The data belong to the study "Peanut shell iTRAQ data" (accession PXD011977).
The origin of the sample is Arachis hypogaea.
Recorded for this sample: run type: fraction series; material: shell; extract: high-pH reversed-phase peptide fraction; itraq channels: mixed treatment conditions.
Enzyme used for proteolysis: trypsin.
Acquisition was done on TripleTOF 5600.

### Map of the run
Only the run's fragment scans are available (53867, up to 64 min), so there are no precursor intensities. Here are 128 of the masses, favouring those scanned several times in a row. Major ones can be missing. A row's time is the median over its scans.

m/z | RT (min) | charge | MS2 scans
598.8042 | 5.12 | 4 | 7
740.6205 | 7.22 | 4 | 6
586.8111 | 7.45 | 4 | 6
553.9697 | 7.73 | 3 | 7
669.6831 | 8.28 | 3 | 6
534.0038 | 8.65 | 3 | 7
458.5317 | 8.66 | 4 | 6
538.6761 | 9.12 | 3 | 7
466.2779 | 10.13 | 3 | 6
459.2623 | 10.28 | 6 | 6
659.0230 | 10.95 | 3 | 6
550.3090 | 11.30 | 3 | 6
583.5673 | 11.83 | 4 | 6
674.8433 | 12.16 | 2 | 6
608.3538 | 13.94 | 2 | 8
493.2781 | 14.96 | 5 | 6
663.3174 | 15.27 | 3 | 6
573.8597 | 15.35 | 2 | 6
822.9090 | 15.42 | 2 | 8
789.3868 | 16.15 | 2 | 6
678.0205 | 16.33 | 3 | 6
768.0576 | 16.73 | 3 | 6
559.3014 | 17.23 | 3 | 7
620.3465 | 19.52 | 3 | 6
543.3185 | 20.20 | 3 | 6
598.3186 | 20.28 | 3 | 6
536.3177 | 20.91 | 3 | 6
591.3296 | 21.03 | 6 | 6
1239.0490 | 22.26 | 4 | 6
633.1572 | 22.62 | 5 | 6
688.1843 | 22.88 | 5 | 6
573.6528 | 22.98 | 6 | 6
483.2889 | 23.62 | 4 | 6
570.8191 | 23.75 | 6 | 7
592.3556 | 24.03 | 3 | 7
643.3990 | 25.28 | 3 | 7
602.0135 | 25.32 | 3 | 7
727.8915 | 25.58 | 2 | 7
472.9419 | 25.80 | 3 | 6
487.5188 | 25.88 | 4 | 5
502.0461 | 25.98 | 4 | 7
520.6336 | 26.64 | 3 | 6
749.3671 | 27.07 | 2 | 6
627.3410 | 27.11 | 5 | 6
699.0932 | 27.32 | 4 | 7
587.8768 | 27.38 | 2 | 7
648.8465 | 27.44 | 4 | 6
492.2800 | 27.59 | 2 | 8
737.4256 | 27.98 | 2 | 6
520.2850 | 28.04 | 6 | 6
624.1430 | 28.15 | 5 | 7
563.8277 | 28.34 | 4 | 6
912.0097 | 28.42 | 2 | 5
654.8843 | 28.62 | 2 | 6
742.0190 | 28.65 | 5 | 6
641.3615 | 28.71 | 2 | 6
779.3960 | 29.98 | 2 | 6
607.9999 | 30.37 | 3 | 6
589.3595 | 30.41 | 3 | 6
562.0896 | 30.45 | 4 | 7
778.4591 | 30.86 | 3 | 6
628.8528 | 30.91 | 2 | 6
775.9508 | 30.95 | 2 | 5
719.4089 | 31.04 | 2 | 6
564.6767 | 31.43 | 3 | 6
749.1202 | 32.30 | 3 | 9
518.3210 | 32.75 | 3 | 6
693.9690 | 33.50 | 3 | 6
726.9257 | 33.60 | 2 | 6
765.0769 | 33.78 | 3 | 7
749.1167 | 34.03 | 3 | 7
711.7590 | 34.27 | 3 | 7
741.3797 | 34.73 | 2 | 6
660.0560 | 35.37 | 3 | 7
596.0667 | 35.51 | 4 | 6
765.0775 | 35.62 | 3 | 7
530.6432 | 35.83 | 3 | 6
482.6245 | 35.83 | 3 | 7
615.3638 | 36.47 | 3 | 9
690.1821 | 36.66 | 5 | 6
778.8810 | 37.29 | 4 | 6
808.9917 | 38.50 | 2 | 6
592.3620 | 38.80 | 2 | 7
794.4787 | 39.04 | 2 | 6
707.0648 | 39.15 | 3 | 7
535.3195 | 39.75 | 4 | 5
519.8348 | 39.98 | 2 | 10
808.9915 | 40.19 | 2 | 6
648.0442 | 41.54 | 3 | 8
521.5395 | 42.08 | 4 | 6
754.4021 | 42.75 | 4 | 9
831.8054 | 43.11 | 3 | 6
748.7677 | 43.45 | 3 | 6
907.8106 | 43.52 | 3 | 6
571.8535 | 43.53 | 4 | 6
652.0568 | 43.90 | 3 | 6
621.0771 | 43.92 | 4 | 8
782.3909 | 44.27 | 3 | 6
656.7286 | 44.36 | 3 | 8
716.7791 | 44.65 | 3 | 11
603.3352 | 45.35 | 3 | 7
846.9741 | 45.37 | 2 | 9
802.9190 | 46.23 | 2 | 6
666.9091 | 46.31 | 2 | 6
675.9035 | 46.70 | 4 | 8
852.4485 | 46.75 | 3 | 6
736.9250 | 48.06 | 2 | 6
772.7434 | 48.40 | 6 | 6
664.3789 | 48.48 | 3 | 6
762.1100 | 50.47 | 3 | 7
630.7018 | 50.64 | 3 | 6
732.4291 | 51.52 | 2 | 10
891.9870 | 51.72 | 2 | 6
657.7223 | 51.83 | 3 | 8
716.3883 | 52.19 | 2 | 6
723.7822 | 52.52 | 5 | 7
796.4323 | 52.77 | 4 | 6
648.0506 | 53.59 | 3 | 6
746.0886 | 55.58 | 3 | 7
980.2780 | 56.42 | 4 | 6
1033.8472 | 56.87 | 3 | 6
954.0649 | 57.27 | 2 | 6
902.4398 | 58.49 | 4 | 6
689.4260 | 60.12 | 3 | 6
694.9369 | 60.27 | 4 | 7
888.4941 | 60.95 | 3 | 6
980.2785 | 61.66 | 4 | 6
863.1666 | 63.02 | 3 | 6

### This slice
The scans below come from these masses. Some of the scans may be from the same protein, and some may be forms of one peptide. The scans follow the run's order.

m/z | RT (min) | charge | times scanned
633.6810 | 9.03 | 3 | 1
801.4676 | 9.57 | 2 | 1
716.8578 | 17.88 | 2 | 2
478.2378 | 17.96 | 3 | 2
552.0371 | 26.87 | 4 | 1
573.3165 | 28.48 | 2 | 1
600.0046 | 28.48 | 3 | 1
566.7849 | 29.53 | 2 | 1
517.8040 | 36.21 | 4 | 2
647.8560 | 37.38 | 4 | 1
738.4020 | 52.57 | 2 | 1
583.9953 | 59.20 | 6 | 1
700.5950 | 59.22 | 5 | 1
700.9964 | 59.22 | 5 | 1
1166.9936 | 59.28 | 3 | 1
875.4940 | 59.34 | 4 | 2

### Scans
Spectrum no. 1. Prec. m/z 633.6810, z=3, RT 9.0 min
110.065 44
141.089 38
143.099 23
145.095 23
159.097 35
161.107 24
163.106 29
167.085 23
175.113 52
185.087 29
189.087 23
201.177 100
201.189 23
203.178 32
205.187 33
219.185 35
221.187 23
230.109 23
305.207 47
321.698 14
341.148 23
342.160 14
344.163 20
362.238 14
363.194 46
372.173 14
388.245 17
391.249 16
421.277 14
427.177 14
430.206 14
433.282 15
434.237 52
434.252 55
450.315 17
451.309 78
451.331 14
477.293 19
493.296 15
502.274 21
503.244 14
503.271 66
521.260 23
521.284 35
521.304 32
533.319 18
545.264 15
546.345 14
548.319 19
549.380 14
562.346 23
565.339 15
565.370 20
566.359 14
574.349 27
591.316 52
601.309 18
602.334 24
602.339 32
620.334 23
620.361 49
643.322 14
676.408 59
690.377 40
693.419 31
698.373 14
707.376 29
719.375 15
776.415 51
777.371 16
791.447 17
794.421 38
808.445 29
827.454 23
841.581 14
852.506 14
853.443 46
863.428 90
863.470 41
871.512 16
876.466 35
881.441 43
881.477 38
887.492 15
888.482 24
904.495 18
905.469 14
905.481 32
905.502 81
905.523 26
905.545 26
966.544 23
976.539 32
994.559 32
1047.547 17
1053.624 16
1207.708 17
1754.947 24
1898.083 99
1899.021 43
Best hit: [+304.2054]-ESVSSSLPDQNK[+304.2054] (confident, 99%)
Marked peaks:
451.31: y(1)
565.37: y(2)
693.42: y(3)
808.45: y(4)
905.50: y(5)
434.25: b(1)
521.28: b(2)
620.36: b(3)
707.38: b(4)
794.42: b(5)
881.44: b(6)
887.49: y(5)-H2O
888.48: y(5)-NH3
503.27: b(2)-H2O
602.34: b(3)-H2O
776.42: b(5)-H2O
863.43: b(6)-H2O
976.54: b(7)-H2O
493.30: a(2)
1899.02: precursor
341.15: int(PDQ)

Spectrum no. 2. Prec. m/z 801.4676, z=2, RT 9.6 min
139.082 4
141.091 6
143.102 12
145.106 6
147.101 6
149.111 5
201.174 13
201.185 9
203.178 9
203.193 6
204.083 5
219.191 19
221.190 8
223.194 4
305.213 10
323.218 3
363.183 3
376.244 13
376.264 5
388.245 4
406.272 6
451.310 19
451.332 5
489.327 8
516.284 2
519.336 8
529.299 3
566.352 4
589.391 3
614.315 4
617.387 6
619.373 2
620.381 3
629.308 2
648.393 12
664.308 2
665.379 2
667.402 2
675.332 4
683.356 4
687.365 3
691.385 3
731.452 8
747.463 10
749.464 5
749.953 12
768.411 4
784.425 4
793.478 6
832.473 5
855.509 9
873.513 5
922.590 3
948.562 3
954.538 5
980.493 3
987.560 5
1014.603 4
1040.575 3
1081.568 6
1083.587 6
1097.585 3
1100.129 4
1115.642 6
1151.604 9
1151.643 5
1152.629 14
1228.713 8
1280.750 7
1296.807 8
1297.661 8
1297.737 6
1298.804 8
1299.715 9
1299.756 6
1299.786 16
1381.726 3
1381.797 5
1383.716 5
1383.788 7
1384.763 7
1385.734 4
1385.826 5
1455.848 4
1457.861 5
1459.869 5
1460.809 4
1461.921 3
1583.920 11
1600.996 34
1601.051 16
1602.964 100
Best hit: [+304.2054]-TLEVSTTDK[+304.2054] (fairly confident, 90%)
Marked peaks:
451.31: y(1)
566.35: y(2)
667.40: y(3)
954.54: y(6)
1083.59: y(7)
519.34: b(2)
648.39: b(3)
747.46: b(4)
1151.60: b(8)
620.38: a(3)
305.21: whole tag

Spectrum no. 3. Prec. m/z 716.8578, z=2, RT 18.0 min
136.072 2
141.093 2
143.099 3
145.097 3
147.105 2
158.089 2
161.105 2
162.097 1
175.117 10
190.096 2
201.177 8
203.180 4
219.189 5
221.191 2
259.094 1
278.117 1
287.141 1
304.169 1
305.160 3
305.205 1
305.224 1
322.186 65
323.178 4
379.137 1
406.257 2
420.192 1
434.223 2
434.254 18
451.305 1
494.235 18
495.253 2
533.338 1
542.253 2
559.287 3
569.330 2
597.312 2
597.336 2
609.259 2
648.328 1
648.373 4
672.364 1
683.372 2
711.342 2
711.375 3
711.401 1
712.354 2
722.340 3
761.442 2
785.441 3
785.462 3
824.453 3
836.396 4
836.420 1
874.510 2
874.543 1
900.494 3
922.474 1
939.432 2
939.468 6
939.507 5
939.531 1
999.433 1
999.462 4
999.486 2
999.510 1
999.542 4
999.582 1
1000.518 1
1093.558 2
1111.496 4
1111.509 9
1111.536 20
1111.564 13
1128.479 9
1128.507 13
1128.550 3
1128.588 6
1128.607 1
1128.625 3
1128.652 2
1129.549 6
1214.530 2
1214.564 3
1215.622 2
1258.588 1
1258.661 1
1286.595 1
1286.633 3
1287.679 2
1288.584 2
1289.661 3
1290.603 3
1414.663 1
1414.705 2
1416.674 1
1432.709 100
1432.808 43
Best hit: [+304.2054]-EYNLDGDFR (confident, 99%)
Marked peaks:
175.12: y(1)
322.19: y(2)
494.24: y(4)
609.26: y(5)
722.34: y(6)
836.40: y(7)
999.46: y(8)
434.25: b(1)
597.31: b(2)
711.38: b(3)
824.45: b(4)
939.47: b(5)
1111.51: b(7)
1258.59: b(8)
305.16: y(2)-NH3
420.19: y(3)-NH3
406.26: a(1)
569.33: a(2)
683.37: a(3)

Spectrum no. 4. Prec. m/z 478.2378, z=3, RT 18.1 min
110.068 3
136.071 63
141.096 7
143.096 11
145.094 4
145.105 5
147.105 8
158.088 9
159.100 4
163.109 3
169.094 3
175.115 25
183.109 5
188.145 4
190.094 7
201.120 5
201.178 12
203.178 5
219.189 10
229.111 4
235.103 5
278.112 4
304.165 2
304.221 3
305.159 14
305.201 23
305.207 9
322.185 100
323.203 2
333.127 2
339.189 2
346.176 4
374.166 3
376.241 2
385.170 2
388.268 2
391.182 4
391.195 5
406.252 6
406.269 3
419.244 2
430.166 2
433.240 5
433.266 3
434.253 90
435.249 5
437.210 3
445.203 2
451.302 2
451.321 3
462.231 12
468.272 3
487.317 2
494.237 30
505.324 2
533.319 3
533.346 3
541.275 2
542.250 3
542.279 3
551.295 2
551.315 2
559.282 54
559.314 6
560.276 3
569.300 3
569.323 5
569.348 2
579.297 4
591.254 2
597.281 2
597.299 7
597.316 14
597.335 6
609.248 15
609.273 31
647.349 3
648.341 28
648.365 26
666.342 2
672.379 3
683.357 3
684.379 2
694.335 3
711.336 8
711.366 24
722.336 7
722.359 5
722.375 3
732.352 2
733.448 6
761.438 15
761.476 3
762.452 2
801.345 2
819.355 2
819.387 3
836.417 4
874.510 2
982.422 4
Same neutral mass as scan 3, in a different charge state and at about the same time. The peaks in common include scan 3's b(1), b(2), b(3), y(2), y(4), y(5) and y(6).
Best hit: [+304.2054]-EYNLDGDFR (confident, 99%)
Marked peaks:
322.19: y(2)
437.21: y(3)
494.24: y(4)
609.27: y(5)
722.34: y(6)
434.25: b(1)
597.32: b(2)
711.37: b(3)
305.16: y(2)-NH3
591.25: y(5)-H2O
819.36: y(7)-NH3
982.42: y(8)-NH3
579.30: b(2)-H2O
694.34: b(3)-NH3
569.32: a(2)
683.36: a(3)
391.20: int(YNL)

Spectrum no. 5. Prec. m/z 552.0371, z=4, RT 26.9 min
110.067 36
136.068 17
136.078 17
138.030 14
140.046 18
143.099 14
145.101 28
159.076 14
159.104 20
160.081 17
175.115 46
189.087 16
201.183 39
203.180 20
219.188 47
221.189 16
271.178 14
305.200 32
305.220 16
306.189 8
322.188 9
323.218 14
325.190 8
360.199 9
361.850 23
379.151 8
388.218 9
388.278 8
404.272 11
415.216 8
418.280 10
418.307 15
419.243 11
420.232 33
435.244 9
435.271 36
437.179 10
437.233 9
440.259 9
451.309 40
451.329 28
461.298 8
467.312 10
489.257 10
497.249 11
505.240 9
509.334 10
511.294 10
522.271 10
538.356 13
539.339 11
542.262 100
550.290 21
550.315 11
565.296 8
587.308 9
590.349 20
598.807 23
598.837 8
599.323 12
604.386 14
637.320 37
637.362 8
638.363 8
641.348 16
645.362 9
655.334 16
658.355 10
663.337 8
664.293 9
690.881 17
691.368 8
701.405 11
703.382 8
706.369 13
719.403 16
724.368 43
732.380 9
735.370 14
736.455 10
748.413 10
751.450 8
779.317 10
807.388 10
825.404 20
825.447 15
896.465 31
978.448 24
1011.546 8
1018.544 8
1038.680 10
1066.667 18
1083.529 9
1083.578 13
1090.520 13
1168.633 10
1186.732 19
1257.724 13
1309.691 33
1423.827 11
Best hit: no reliable match

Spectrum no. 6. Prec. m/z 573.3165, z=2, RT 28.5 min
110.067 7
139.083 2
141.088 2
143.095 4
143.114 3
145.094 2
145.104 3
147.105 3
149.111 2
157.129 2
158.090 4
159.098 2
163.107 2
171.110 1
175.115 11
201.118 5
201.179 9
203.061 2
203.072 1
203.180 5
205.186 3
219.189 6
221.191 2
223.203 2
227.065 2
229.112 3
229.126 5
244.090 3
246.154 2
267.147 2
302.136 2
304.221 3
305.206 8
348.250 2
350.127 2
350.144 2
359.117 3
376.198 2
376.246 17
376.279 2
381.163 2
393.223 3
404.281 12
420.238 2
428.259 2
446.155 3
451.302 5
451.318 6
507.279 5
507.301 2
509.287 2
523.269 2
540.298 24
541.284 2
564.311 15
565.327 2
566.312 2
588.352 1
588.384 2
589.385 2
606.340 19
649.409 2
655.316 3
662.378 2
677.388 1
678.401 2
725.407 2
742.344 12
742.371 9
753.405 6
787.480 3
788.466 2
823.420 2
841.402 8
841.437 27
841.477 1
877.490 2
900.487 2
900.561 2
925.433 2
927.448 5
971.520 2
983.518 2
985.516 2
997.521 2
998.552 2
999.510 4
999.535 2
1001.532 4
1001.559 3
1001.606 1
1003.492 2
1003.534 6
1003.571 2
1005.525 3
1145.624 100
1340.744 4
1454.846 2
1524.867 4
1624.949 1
Best hit: [+304.2054]-VSDFFAR (confident, 99%)
Marked peaks:
246.15: y(2)
393.22: y(3)
540.30: y(4)
655.32: y(5)
742.34: y(6)
404.28: b(1)
606.34: b(3)
753.41: b(4)
900.49: b(5)
971.52: b(6)
158.09: y(1)-NH3
229.13: y(2)-NH3
376.20: y(3)-NH3
523.27: y(4)-NH3
376.28: a(1)
725.41: a(4)
564.31: precursor-H2O++
1145.62: precursor

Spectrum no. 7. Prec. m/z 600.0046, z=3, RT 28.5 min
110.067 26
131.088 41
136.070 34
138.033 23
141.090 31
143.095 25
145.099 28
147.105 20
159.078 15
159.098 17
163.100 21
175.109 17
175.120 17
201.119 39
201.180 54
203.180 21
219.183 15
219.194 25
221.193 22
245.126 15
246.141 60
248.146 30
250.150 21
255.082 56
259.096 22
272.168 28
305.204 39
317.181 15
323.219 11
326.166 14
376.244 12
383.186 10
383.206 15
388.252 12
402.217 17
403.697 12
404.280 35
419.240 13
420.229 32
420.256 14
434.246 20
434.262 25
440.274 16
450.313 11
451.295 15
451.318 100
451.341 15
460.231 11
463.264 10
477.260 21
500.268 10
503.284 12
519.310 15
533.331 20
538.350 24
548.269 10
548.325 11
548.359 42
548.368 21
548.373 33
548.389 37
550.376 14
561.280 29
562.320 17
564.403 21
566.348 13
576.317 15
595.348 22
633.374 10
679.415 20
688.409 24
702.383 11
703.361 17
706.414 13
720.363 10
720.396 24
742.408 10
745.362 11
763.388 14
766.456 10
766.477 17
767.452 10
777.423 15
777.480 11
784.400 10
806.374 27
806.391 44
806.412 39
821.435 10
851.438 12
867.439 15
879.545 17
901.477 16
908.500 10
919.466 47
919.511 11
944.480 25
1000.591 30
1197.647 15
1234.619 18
Best hit: [+304.2054]-EQEDLLSDLK[+304.2054] (fairly confident, 90%)
Marked peaks:
451.32: y(1)
564.40: y(2)
766.46: y(4)
879.55: y(5)
440.27: y(5)++
434.26: b(1)
562.32: b(2)
806.39: b(4)
919.47: b(5)
1234.62: b(8)

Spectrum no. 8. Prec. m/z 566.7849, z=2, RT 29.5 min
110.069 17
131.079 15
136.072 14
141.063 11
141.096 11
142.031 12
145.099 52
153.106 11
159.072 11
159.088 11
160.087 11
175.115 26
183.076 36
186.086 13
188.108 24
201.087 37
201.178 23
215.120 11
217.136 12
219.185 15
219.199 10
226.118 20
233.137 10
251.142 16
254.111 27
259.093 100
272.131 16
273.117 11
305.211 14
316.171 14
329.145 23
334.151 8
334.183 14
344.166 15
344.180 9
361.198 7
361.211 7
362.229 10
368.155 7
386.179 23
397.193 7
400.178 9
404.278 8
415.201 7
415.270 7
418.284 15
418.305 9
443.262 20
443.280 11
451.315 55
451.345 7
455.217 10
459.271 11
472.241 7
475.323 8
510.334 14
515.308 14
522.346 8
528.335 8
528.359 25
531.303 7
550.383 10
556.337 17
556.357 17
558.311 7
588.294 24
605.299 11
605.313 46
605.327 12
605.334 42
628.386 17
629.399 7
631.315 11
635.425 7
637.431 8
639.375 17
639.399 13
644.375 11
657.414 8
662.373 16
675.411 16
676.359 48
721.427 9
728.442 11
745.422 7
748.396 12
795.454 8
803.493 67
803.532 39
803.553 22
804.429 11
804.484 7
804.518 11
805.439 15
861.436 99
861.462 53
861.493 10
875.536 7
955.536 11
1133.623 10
Best hit: [+42.0106]-ASAGGAAPFWR (fairly confident, 90%)
Marked peaks:
361.20: y(2)
605.31: y(4)
676.36: y(5)
861.44: y(8)
201.09: b(2)
329.15: b(4)
588.29: y(4)-NH3
183.08: b(2)-H2O
254.11: b(3)-H2O
368.16: b(5)-H2O
186.09: int(AGG)
273.12: int(SAGG)

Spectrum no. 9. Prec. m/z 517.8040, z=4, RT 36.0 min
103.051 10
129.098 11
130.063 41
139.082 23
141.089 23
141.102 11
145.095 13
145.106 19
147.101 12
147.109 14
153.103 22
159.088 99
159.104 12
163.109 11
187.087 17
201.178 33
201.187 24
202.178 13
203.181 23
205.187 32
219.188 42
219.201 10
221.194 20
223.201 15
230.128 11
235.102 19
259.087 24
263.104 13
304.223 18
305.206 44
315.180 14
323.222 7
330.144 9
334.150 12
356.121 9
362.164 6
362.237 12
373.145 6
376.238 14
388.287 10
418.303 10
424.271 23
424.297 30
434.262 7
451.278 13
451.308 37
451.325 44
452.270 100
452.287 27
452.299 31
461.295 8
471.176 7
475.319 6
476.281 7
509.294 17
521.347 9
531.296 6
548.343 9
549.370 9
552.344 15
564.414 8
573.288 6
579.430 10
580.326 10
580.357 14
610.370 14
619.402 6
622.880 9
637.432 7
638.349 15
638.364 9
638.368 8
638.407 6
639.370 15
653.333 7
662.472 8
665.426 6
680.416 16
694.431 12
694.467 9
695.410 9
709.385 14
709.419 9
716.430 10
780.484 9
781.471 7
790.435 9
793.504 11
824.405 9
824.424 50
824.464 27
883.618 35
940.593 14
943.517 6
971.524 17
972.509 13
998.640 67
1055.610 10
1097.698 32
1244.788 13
Best hit: [+304.2054]-FWADFVDK[+304.2054]K[+304.2054] (confident, 99%)
Marked peaks:
451.33: y(1)
883.62: y(2)
998.64: y(3)
1097.70: y(4)
549.37: y(4)++
1244.79: y(5)
680.42: y(6)++
452.29: b(1)
638.36: b(2)
709.39: b(3)
824.42: b(4)
610.37: a(2)

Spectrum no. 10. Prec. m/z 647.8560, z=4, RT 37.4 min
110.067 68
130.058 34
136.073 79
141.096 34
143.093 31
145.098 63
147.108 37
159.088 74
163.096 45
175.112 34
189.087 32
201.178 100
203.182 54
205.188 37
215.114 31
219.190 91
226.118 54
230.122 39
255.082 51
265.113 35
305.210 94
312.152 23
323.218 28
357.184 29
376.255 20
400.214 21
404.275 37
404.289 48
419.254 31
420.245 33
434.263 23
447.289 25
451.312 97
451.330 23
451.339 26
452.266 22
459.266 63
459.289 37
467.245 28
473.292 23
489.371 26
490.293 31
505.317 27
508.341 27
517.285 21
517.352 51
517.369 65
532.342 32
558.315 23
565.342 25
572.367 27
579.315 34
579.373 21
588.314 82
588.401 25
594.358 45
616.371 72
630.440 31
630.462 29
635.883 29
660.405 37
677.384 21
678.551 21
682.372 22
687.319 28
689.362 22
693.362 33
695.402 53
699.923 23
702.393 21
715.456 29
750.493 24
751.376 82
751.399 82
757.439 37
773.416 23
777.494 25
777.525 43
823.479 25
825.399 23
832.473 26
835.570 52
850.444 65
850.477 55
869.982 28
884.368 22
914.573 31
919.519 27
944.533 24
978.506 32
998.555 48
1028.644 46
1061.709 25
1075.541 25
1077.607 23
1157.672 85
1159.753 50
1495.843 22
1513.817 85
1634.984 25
Best hit: [+304.2054]-VLIFHNEIQDPQVYEGLNR (confident, 99%)
Marked peaks:
459.27: y(4)
588.31: y(5)
751.38: y(6)
850.44: y(7)
978.51: y(8)
1075.54: y(9)
404.28: b(1)
517.37: b(2)
630.44: b(3)
777.53: b(4)
914.57: b(5)
1157.67: b(7)
635.88: b(8)++
1513.82: b(10)
869.98: b(12)++
919.52: b(13)++
1495.84: b(10)-H2O
489.37: a(2)
136.07: immonium Y

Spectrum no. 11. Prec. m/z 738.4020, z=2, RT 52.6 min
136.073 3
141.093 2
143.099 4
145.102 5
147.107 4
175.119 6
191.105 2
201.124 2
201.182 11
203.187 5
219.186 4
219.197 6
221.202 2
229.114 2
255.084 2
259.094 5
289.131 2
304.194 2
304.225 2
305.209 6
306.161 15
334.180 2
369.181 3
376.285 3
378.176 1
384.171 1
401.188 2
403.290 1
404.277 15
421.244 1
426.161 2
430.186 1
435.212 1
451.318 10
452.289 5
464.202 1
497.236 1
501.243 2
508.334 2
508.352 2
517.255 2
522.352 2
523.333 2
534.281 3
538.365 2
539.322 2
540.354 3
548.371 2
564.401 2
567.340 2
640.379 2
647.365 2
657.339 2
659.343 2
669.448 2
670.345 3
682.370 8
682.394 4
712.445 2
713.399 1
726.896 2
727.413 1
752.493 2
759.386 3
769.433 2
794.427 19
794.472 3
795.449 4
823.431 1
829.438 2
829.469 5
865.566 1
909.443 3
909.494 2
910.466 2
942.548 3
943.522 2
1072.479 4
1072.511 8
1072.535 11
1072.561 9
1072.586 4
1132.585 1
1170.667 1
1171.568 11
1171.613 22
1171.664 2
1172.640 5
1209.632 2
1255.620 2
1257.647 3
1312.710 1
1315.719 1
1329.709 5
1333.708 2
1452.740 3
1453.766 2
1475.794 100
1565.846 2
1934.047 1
Best hit: [+304.2054]-VYDFIVEMR (confident, 99%)
Marked peaks:
175.12: y(1)
306.16: y(2)
534.28: y(4)
647.37: y(5)
794.43: y(6)
909.44: y(7)
1072.51: y(8)
404.28: b(1)
567.34: b(2)
682.37: b(3)
829.44: b(4)
289.13: y(2)-NH3
376.29: a(1)
136.07: immonium Y

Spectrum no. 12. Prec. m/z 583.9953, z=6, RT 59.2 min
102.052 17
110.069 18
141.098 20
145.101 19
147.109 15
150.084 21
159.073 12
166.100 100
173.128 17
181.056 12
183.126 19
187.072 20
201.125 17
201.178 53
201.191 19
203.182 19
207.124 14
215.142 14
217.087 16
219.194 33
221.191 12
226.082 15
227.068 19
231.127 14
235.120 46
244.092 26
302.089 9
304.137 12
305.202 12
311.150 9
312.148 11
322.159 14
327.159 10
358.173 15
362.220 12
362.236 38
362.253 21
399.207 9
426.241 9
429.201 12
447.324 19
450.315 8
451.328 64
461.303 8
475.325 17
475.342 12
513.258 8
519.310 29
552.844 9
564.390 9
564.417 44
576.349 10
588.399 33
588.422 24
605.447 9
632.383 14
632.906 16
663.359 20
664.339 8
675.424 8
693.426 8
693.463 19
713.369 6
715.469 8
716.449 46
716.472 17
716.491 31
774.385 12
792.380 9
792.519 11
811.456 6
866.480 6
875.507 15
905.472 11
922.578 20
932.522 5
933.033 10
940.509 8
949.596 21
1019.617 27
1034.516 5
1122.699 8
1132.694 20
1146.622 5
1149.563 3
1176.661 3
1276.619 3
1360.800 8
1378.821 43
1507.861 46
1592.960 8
Best hit: [+304.2054]-GILQPHSLIDELENILGEDQSTVELK[+304.2054] (fairly confident, 90%)
Marked peaks:
451.33: y(1)
564.42: y(2)
693.46: y(3)
792.52: y(4)
362.24: b(1)
475.33: b(2)
588.40: b(3)
716.47: b(4)
519.31: b(7)++
632.38: b(9)++
1378.82: b(10)
1507.86: b(11)
875.51: b(13)++
932.52: b(14)++
675.42: y(3)-H2O
1019.62: b(7)-H2O
1132.69: b(8)-H2O
1360.80: b(10)-H2O
866.48: b(13)-H2O++
447.32: a(2)
110.07: immonium H

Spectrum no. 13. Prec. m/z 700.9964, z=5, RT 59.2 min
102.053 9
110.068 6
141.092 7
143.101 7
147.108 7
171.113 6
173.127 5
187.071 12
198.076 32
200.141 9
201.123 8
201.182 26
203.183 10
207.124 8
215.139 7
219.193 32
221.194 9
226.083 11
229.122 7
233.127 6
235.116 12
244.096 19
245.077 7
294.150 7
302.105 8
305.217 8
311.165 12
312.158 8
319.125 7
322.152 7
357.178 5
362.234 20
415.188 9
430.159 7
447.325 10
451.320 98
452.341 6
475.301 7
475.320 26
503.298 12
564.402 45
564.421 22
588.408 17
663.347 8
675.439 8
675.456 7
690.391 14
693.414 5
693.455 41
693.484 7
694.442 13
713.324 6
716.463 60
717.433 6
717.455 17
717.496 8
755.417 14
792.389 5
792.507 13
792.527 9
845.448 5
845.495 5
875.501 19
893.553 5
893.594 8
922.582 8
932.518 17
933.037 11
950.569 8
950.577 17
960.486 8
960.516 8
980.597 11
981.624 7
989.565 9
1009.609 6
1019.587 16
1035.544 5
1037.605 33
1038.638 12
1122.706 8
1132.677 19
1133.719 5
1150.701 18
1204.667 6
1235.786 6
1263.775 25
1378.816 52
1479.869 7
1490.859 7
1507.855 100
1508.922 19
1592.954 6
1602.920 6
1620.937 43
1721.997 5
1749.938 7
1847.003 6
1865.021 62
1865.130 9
Best hit: [+304.2054]-GILQPHSLIDELENILGEDQSTVELK[+304.2054] at M+2 (fairly confident, 95%)
Marked peaks:
451.32: y(1)
564.40: y(2)
693.46: y(3)
792.51: y(4)
893.55: y(5)
980.60: y(6)
362.23: b(1)
475.32: b(2)
588.41: b(3)
716.46: b(4)
950.57: b(6)
1037.61: b(7)
1150.70: b(8)
1263.78: b(9)
1378.82: b(10)
1507.86: b(11)
1620.94: b(12)
1749.94: b(13)
875.50: b(13)++
932.52: b(14)++
675.44: y(3)-H2O
1019.59: b(7)-H2O
1132.68: b(8)-H2O
1602.92: b(12)-H2O
1847.00: b(14)-NH3
447.33: a(2)
922.58: a(6)
1009.61: a(7)
1235.79: a(9)
171.11: int(LG)
187.07: int(GE)
201.12: int(SL)
226.08: int(EN-H2O)
244.10: int(EN)
245.08: int(DE)
322.15: int(PHS)
357.18: int(LEN)
430.16: int(GEDQ)
663.35: int(PHSLID)

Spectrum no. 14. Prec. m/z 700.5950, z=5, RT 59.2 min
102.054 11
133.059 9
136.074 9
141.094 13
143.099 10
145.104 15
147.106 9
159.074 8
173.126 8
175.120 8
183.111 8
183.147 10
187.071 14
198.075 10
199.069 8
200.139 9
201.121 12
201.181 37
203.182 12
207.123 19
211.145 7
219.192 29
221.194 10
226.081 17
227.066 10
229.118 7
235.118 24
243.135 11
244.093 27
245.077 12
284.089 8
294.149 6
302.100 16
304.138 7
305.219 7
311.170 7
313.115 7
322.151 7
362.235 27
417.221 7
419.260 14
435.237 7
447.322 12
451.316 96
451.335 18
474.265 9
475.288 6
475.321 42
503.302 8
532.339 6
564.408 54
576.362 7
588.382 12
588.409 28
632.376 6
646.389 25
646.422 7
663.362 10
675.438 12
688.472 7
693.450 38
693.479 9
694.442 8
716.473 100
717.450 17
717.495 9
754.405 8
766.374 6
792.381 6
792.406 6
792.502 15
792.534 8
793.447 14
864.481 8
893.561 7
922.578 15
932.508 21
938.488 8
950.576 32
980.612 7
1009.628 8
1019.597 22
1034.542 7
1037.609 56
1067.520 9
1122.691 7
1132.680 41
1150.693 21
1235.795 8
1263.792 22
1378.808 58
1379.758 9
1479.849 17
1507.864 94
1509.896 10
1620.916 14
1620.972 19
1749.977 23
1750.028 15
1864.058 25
The same neutral mass as scan 12, at another charge and at about the same time. Recurring here: scan 12's b(4), b(10), b(11), b(14)++, y(1), y(2), y(3) and y(4).
Best hit: [+304.2054]-GILQPHSLIDELENILGEDQSTVELK[+304.2054] (confident, 99%)
Marked peaks:
451.32: y(1)
564.41: y(2)
693.45: y(3)
792.50: y(4)
893.56: y(5)
980.61: y(6)
362.24: b(1)
475.32: b(2)
588.41: b(3)
716.47: b(4)
950.58: b(6)
1037.61: b(7)
1150.69: b(8)
1263.79: b(9)
1378.81: b(10)
1507.86: b(11)
1620.92: b(12)
1749.98: b(13)
932.51: b(14)++
675.44: y(3)-H2O
1019.60: b(7)-H2O
1132.68: b(8)-H2O
447.32: a(2)
688.47: a(4)
922.58: a(6)
1479.85: a(11)
187.07: int(GE)
227.07: int(DE-H2O)
229.12: int(ID)
243.14: int(EL)
244.09: int(EN)
245.08: int(DE)
284.09: int(GED-H2O)
302.10: int(GED)
322.15: int(PHS)
435.24: int(PHSL)

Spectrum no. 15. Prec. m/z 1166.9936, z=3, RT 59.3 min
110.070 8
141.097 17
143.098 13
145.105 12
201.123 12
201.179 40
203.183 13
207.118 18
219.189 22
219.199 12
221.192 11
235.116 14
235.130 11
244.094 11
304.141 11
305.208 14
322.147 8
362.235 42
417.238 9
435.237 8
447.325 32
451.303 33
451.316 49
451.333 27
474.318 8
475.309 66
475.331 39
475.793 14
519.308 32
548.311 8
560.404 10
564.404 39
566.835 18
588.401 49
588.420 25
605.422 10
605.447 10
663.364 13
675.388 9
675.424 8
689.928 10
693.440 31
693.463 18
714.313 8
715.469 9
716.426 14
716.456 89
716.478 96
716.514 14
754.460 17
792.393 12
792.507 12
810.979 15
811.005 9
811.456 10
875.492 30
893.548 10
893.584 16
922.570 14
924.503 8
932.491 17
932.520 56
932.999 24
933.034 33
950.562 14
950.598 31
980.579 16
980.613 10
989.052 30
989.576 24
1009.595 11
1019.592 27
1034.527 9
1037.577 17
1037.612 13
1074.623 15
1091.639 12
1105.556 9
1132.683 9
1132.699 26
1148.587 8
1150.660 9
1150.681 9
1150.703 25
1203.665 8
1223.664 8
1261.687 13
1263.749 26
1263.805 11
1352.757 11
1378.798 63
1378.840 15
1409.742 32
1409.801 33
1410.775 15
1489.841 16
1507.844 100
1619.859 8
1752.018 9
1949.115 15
Same neutral mass as scan 14, at another charge and at about the same time. Shared peaks include scan 14's b(10), b(11), b(14)++, y(1), y(2), y(3), y(4) and y(5).
Best hit: [+304.2054]-GILQPHSLIDELENILGEDQSTVELK[+304.2054] (confident, 99%)
Marked peaks:
451.32: y(1)
564.40: y(2)
693.44: y(3)
792.51: y(4)
893.55: y(5)
980.58: y(6)
1223.66: y(8)
1409.74: y(10)
362.24: b(1)
475.31: b(2)
588.40: b(3)
716.46: b(4)
950.56: b(6)
475.79: b(6)++
1037.61: b(7)
519.31: b(7)++
1150.68: b(8)
1263.75: b(9)
1378.80: b(10)
1507.84: b(11)
810.98: b(12)++
875.49: b(13)++
932.52: b(14)++
989.05: b(15)++
675.42: y(3)-H2O
1091.64: y(7)-NH3
1019.59: b(7)-H2O
1132.68: b(8)-H2O
566.84: b(8)-H2O++
1489.84: b(11)-H2O
447.33: a(2)
560.40: a(3)
922.57: a(6)
201.12: int(SL)
244.09: int(EN)
435.24: int(PHSL)
110.07: immonium H

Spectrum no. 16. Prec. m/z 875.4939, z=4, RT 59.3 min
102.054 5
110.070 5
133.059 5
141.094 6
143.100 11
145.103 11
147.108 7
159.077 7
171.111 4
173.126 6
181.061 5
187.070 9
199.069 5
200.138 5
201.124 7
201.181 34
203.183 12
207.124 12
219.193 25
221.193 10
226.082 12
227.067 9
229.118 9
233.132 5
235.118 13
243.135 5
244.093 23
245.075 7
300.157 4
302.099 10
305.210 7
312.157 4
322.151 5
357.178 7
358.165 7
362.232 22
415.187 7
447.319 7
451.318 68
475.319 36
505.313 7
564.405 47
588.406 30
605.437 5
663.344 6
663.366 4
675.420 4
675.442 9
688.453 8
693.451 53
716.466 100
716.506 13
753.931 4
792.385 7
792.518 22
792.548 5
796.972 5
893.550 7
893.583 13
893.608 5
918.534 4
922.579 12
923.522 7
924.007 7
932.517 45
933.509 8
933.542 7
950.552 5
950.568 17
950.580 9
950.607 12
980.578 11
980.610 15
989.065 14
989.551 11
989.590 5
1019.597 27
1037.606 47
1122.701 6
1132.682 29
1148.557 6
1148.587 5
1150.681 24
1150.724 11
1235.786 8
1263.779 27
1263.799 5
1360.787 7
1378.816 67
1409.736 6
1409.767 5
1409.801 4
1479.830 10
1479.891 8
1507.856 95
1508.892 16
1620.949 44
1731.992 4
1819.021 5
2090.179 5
The same neutral mass as scan 14, in a different charge state and at about the same time. The peaks in common include that scan's b(11), b(12), b(14)++, y(1), y(2), y(3), y(4) and y(5).
Best hit: [+304.2054]-GILQPHSLIDELENILGEDQSTVELK[+304.2054] (confident, 99%)
Marked peaks:
451.32: y(1)
564.41: y(2)
693.45: y(3)
792.52: y(4)
893.55: y(5)
980.58: y(6)
1409.74: y(10)
362.23: b(1)
475.32: b(2)
588.41: b(3)
716.47: b(4)
950.57: b(6)
1037.61: b(7)
1150.68: b(8)
1263.78: b(9)
1378.82: b(10)
1507.86: b(11)
1620.95: b(12)
932.52: b(14)++
989.07: b(15)++
2090.18: b(16)
675.44: y(3)-H2O
933.54: b(6)-NH3
1019.60: b(7)-H2O
1132.68: b(8)-H2O
1360.79: b(10)-H2O
1731.99: b(13)-H2O
923.52: b(14)-H2O++
924.01: b(14)-NH3++
447.32: a(2)
922.58: a(6)
1122.70: a(8)
1235.79: a(9)
201.12: int(SL)
226.08: int(EN-H2O)
229.12: int(ID)
243.14: int(EL)
244.09: int(EN)
300.16: int(LGE)
302.10: int(GED)
322.15: int(PHS)
357.18: int(LEN)
358.17: int(IDE)
415.19: int(LGED)
663.34: int(PHSLID)
110.07: immonium H

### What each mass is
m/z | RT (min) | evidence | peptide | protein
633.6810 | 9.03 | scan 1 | [+304.2054]-ESVSSSLPDQNK[+304.2054] | Glutathione S-transferase (A0A445CHF7)
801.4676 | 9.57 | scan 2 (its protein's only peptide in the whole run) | [+304.2054]-TLEVSTTDK[+304.2054] | ABC transporter domain-containing protein (A0A445AU38) (rests on one peptide)
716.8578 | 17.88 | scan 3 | [+304.2054]-EYNLDGDFR | Sucrose synthase (A0A444YIE4)
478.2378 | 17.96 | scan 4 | [+304.2054]-EYNLDGDFR | Sucrose synthase (A0A444YIE4)
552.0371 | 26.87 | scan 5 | unknown | -
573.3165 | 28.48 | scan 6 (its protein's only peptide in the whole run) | [+304.2054]-VSDFFAR | Aldehyde dehydrogenase domain-containing protein (A0A445B037) (rests on one peptide)
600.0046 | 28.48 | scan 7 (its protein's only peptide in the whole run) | [+304.2054]-EQEDLLSDLK[+304.2054] | GrpE protein homolog (A0A445C3C5) (rests on one peptide)
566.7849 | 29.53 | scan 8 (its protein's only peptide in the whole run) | [+42.0106]-ASAGGAAPFWR | ATP synthase subunit epsilon, mitochondrial (A0A444ZBC9) (rests on one peptide)
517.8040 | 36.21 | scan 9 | [+304.2054]-FWADFVDK[+304.2054]K[+304.2054] | Glutathione S-transferase (A0A445CHF7)
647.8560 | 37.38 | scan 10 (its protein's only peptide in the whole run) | [+304.2054]-VLIFHNEIQDPQVYEGLNR | Protein SIEVE ELEMENT OCCLUSION B (A0A445E770) (rests on one peptide)
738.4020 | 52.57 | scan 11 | [+304.2054]-VYDFIVEMR | Glutathione S-transferase (A0A445CHF7)
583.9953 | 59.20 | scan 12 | [+304.2054]-GILQPHSLIDELENILGEDQSTVELK[+304.2054] | Sucrose synthase (A0A444YIE4)
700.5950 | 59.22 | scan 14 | [+304.2054]-GILQPHSLIDELENILGEDQSTVELK[+304.2054] | Sucrose synthase (A0A444YIE4)
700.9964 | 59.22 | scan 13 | [+304.2054]-GILQPHSLIDELENILGEDQSTVELK[+304.2054] at M+2 | Sucrose synthase (A0A444YIE4)
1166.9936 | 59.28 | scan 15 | [+304.2054]-GILQPHSLIDELENILGEDQSTVELK[+304.2054] | Sucrose synthase (A0A444YIE4)
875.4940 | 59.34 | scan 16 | [+304.2054]-GILQPHSLIDELENILGEDQSTVELK[+304.2054] | Sucrose synthase (A0A444YIE4)

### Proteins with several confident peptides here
- Scans 1, 9 and 11: 3 peptides of Glutathione S-transferase (Ahy_A07g036946, A0A445CHF7). These scans cover residues 97-105 and 193-213 of its 219 residues.
- Scans 3, 4, 12, 13, 14, 15 and 16: 2 peptides of Sucrose synthase (Ahy_B06g080596, A0A444YIE4). These scans cover residues 41-66 and 637-645 of its 813 residues.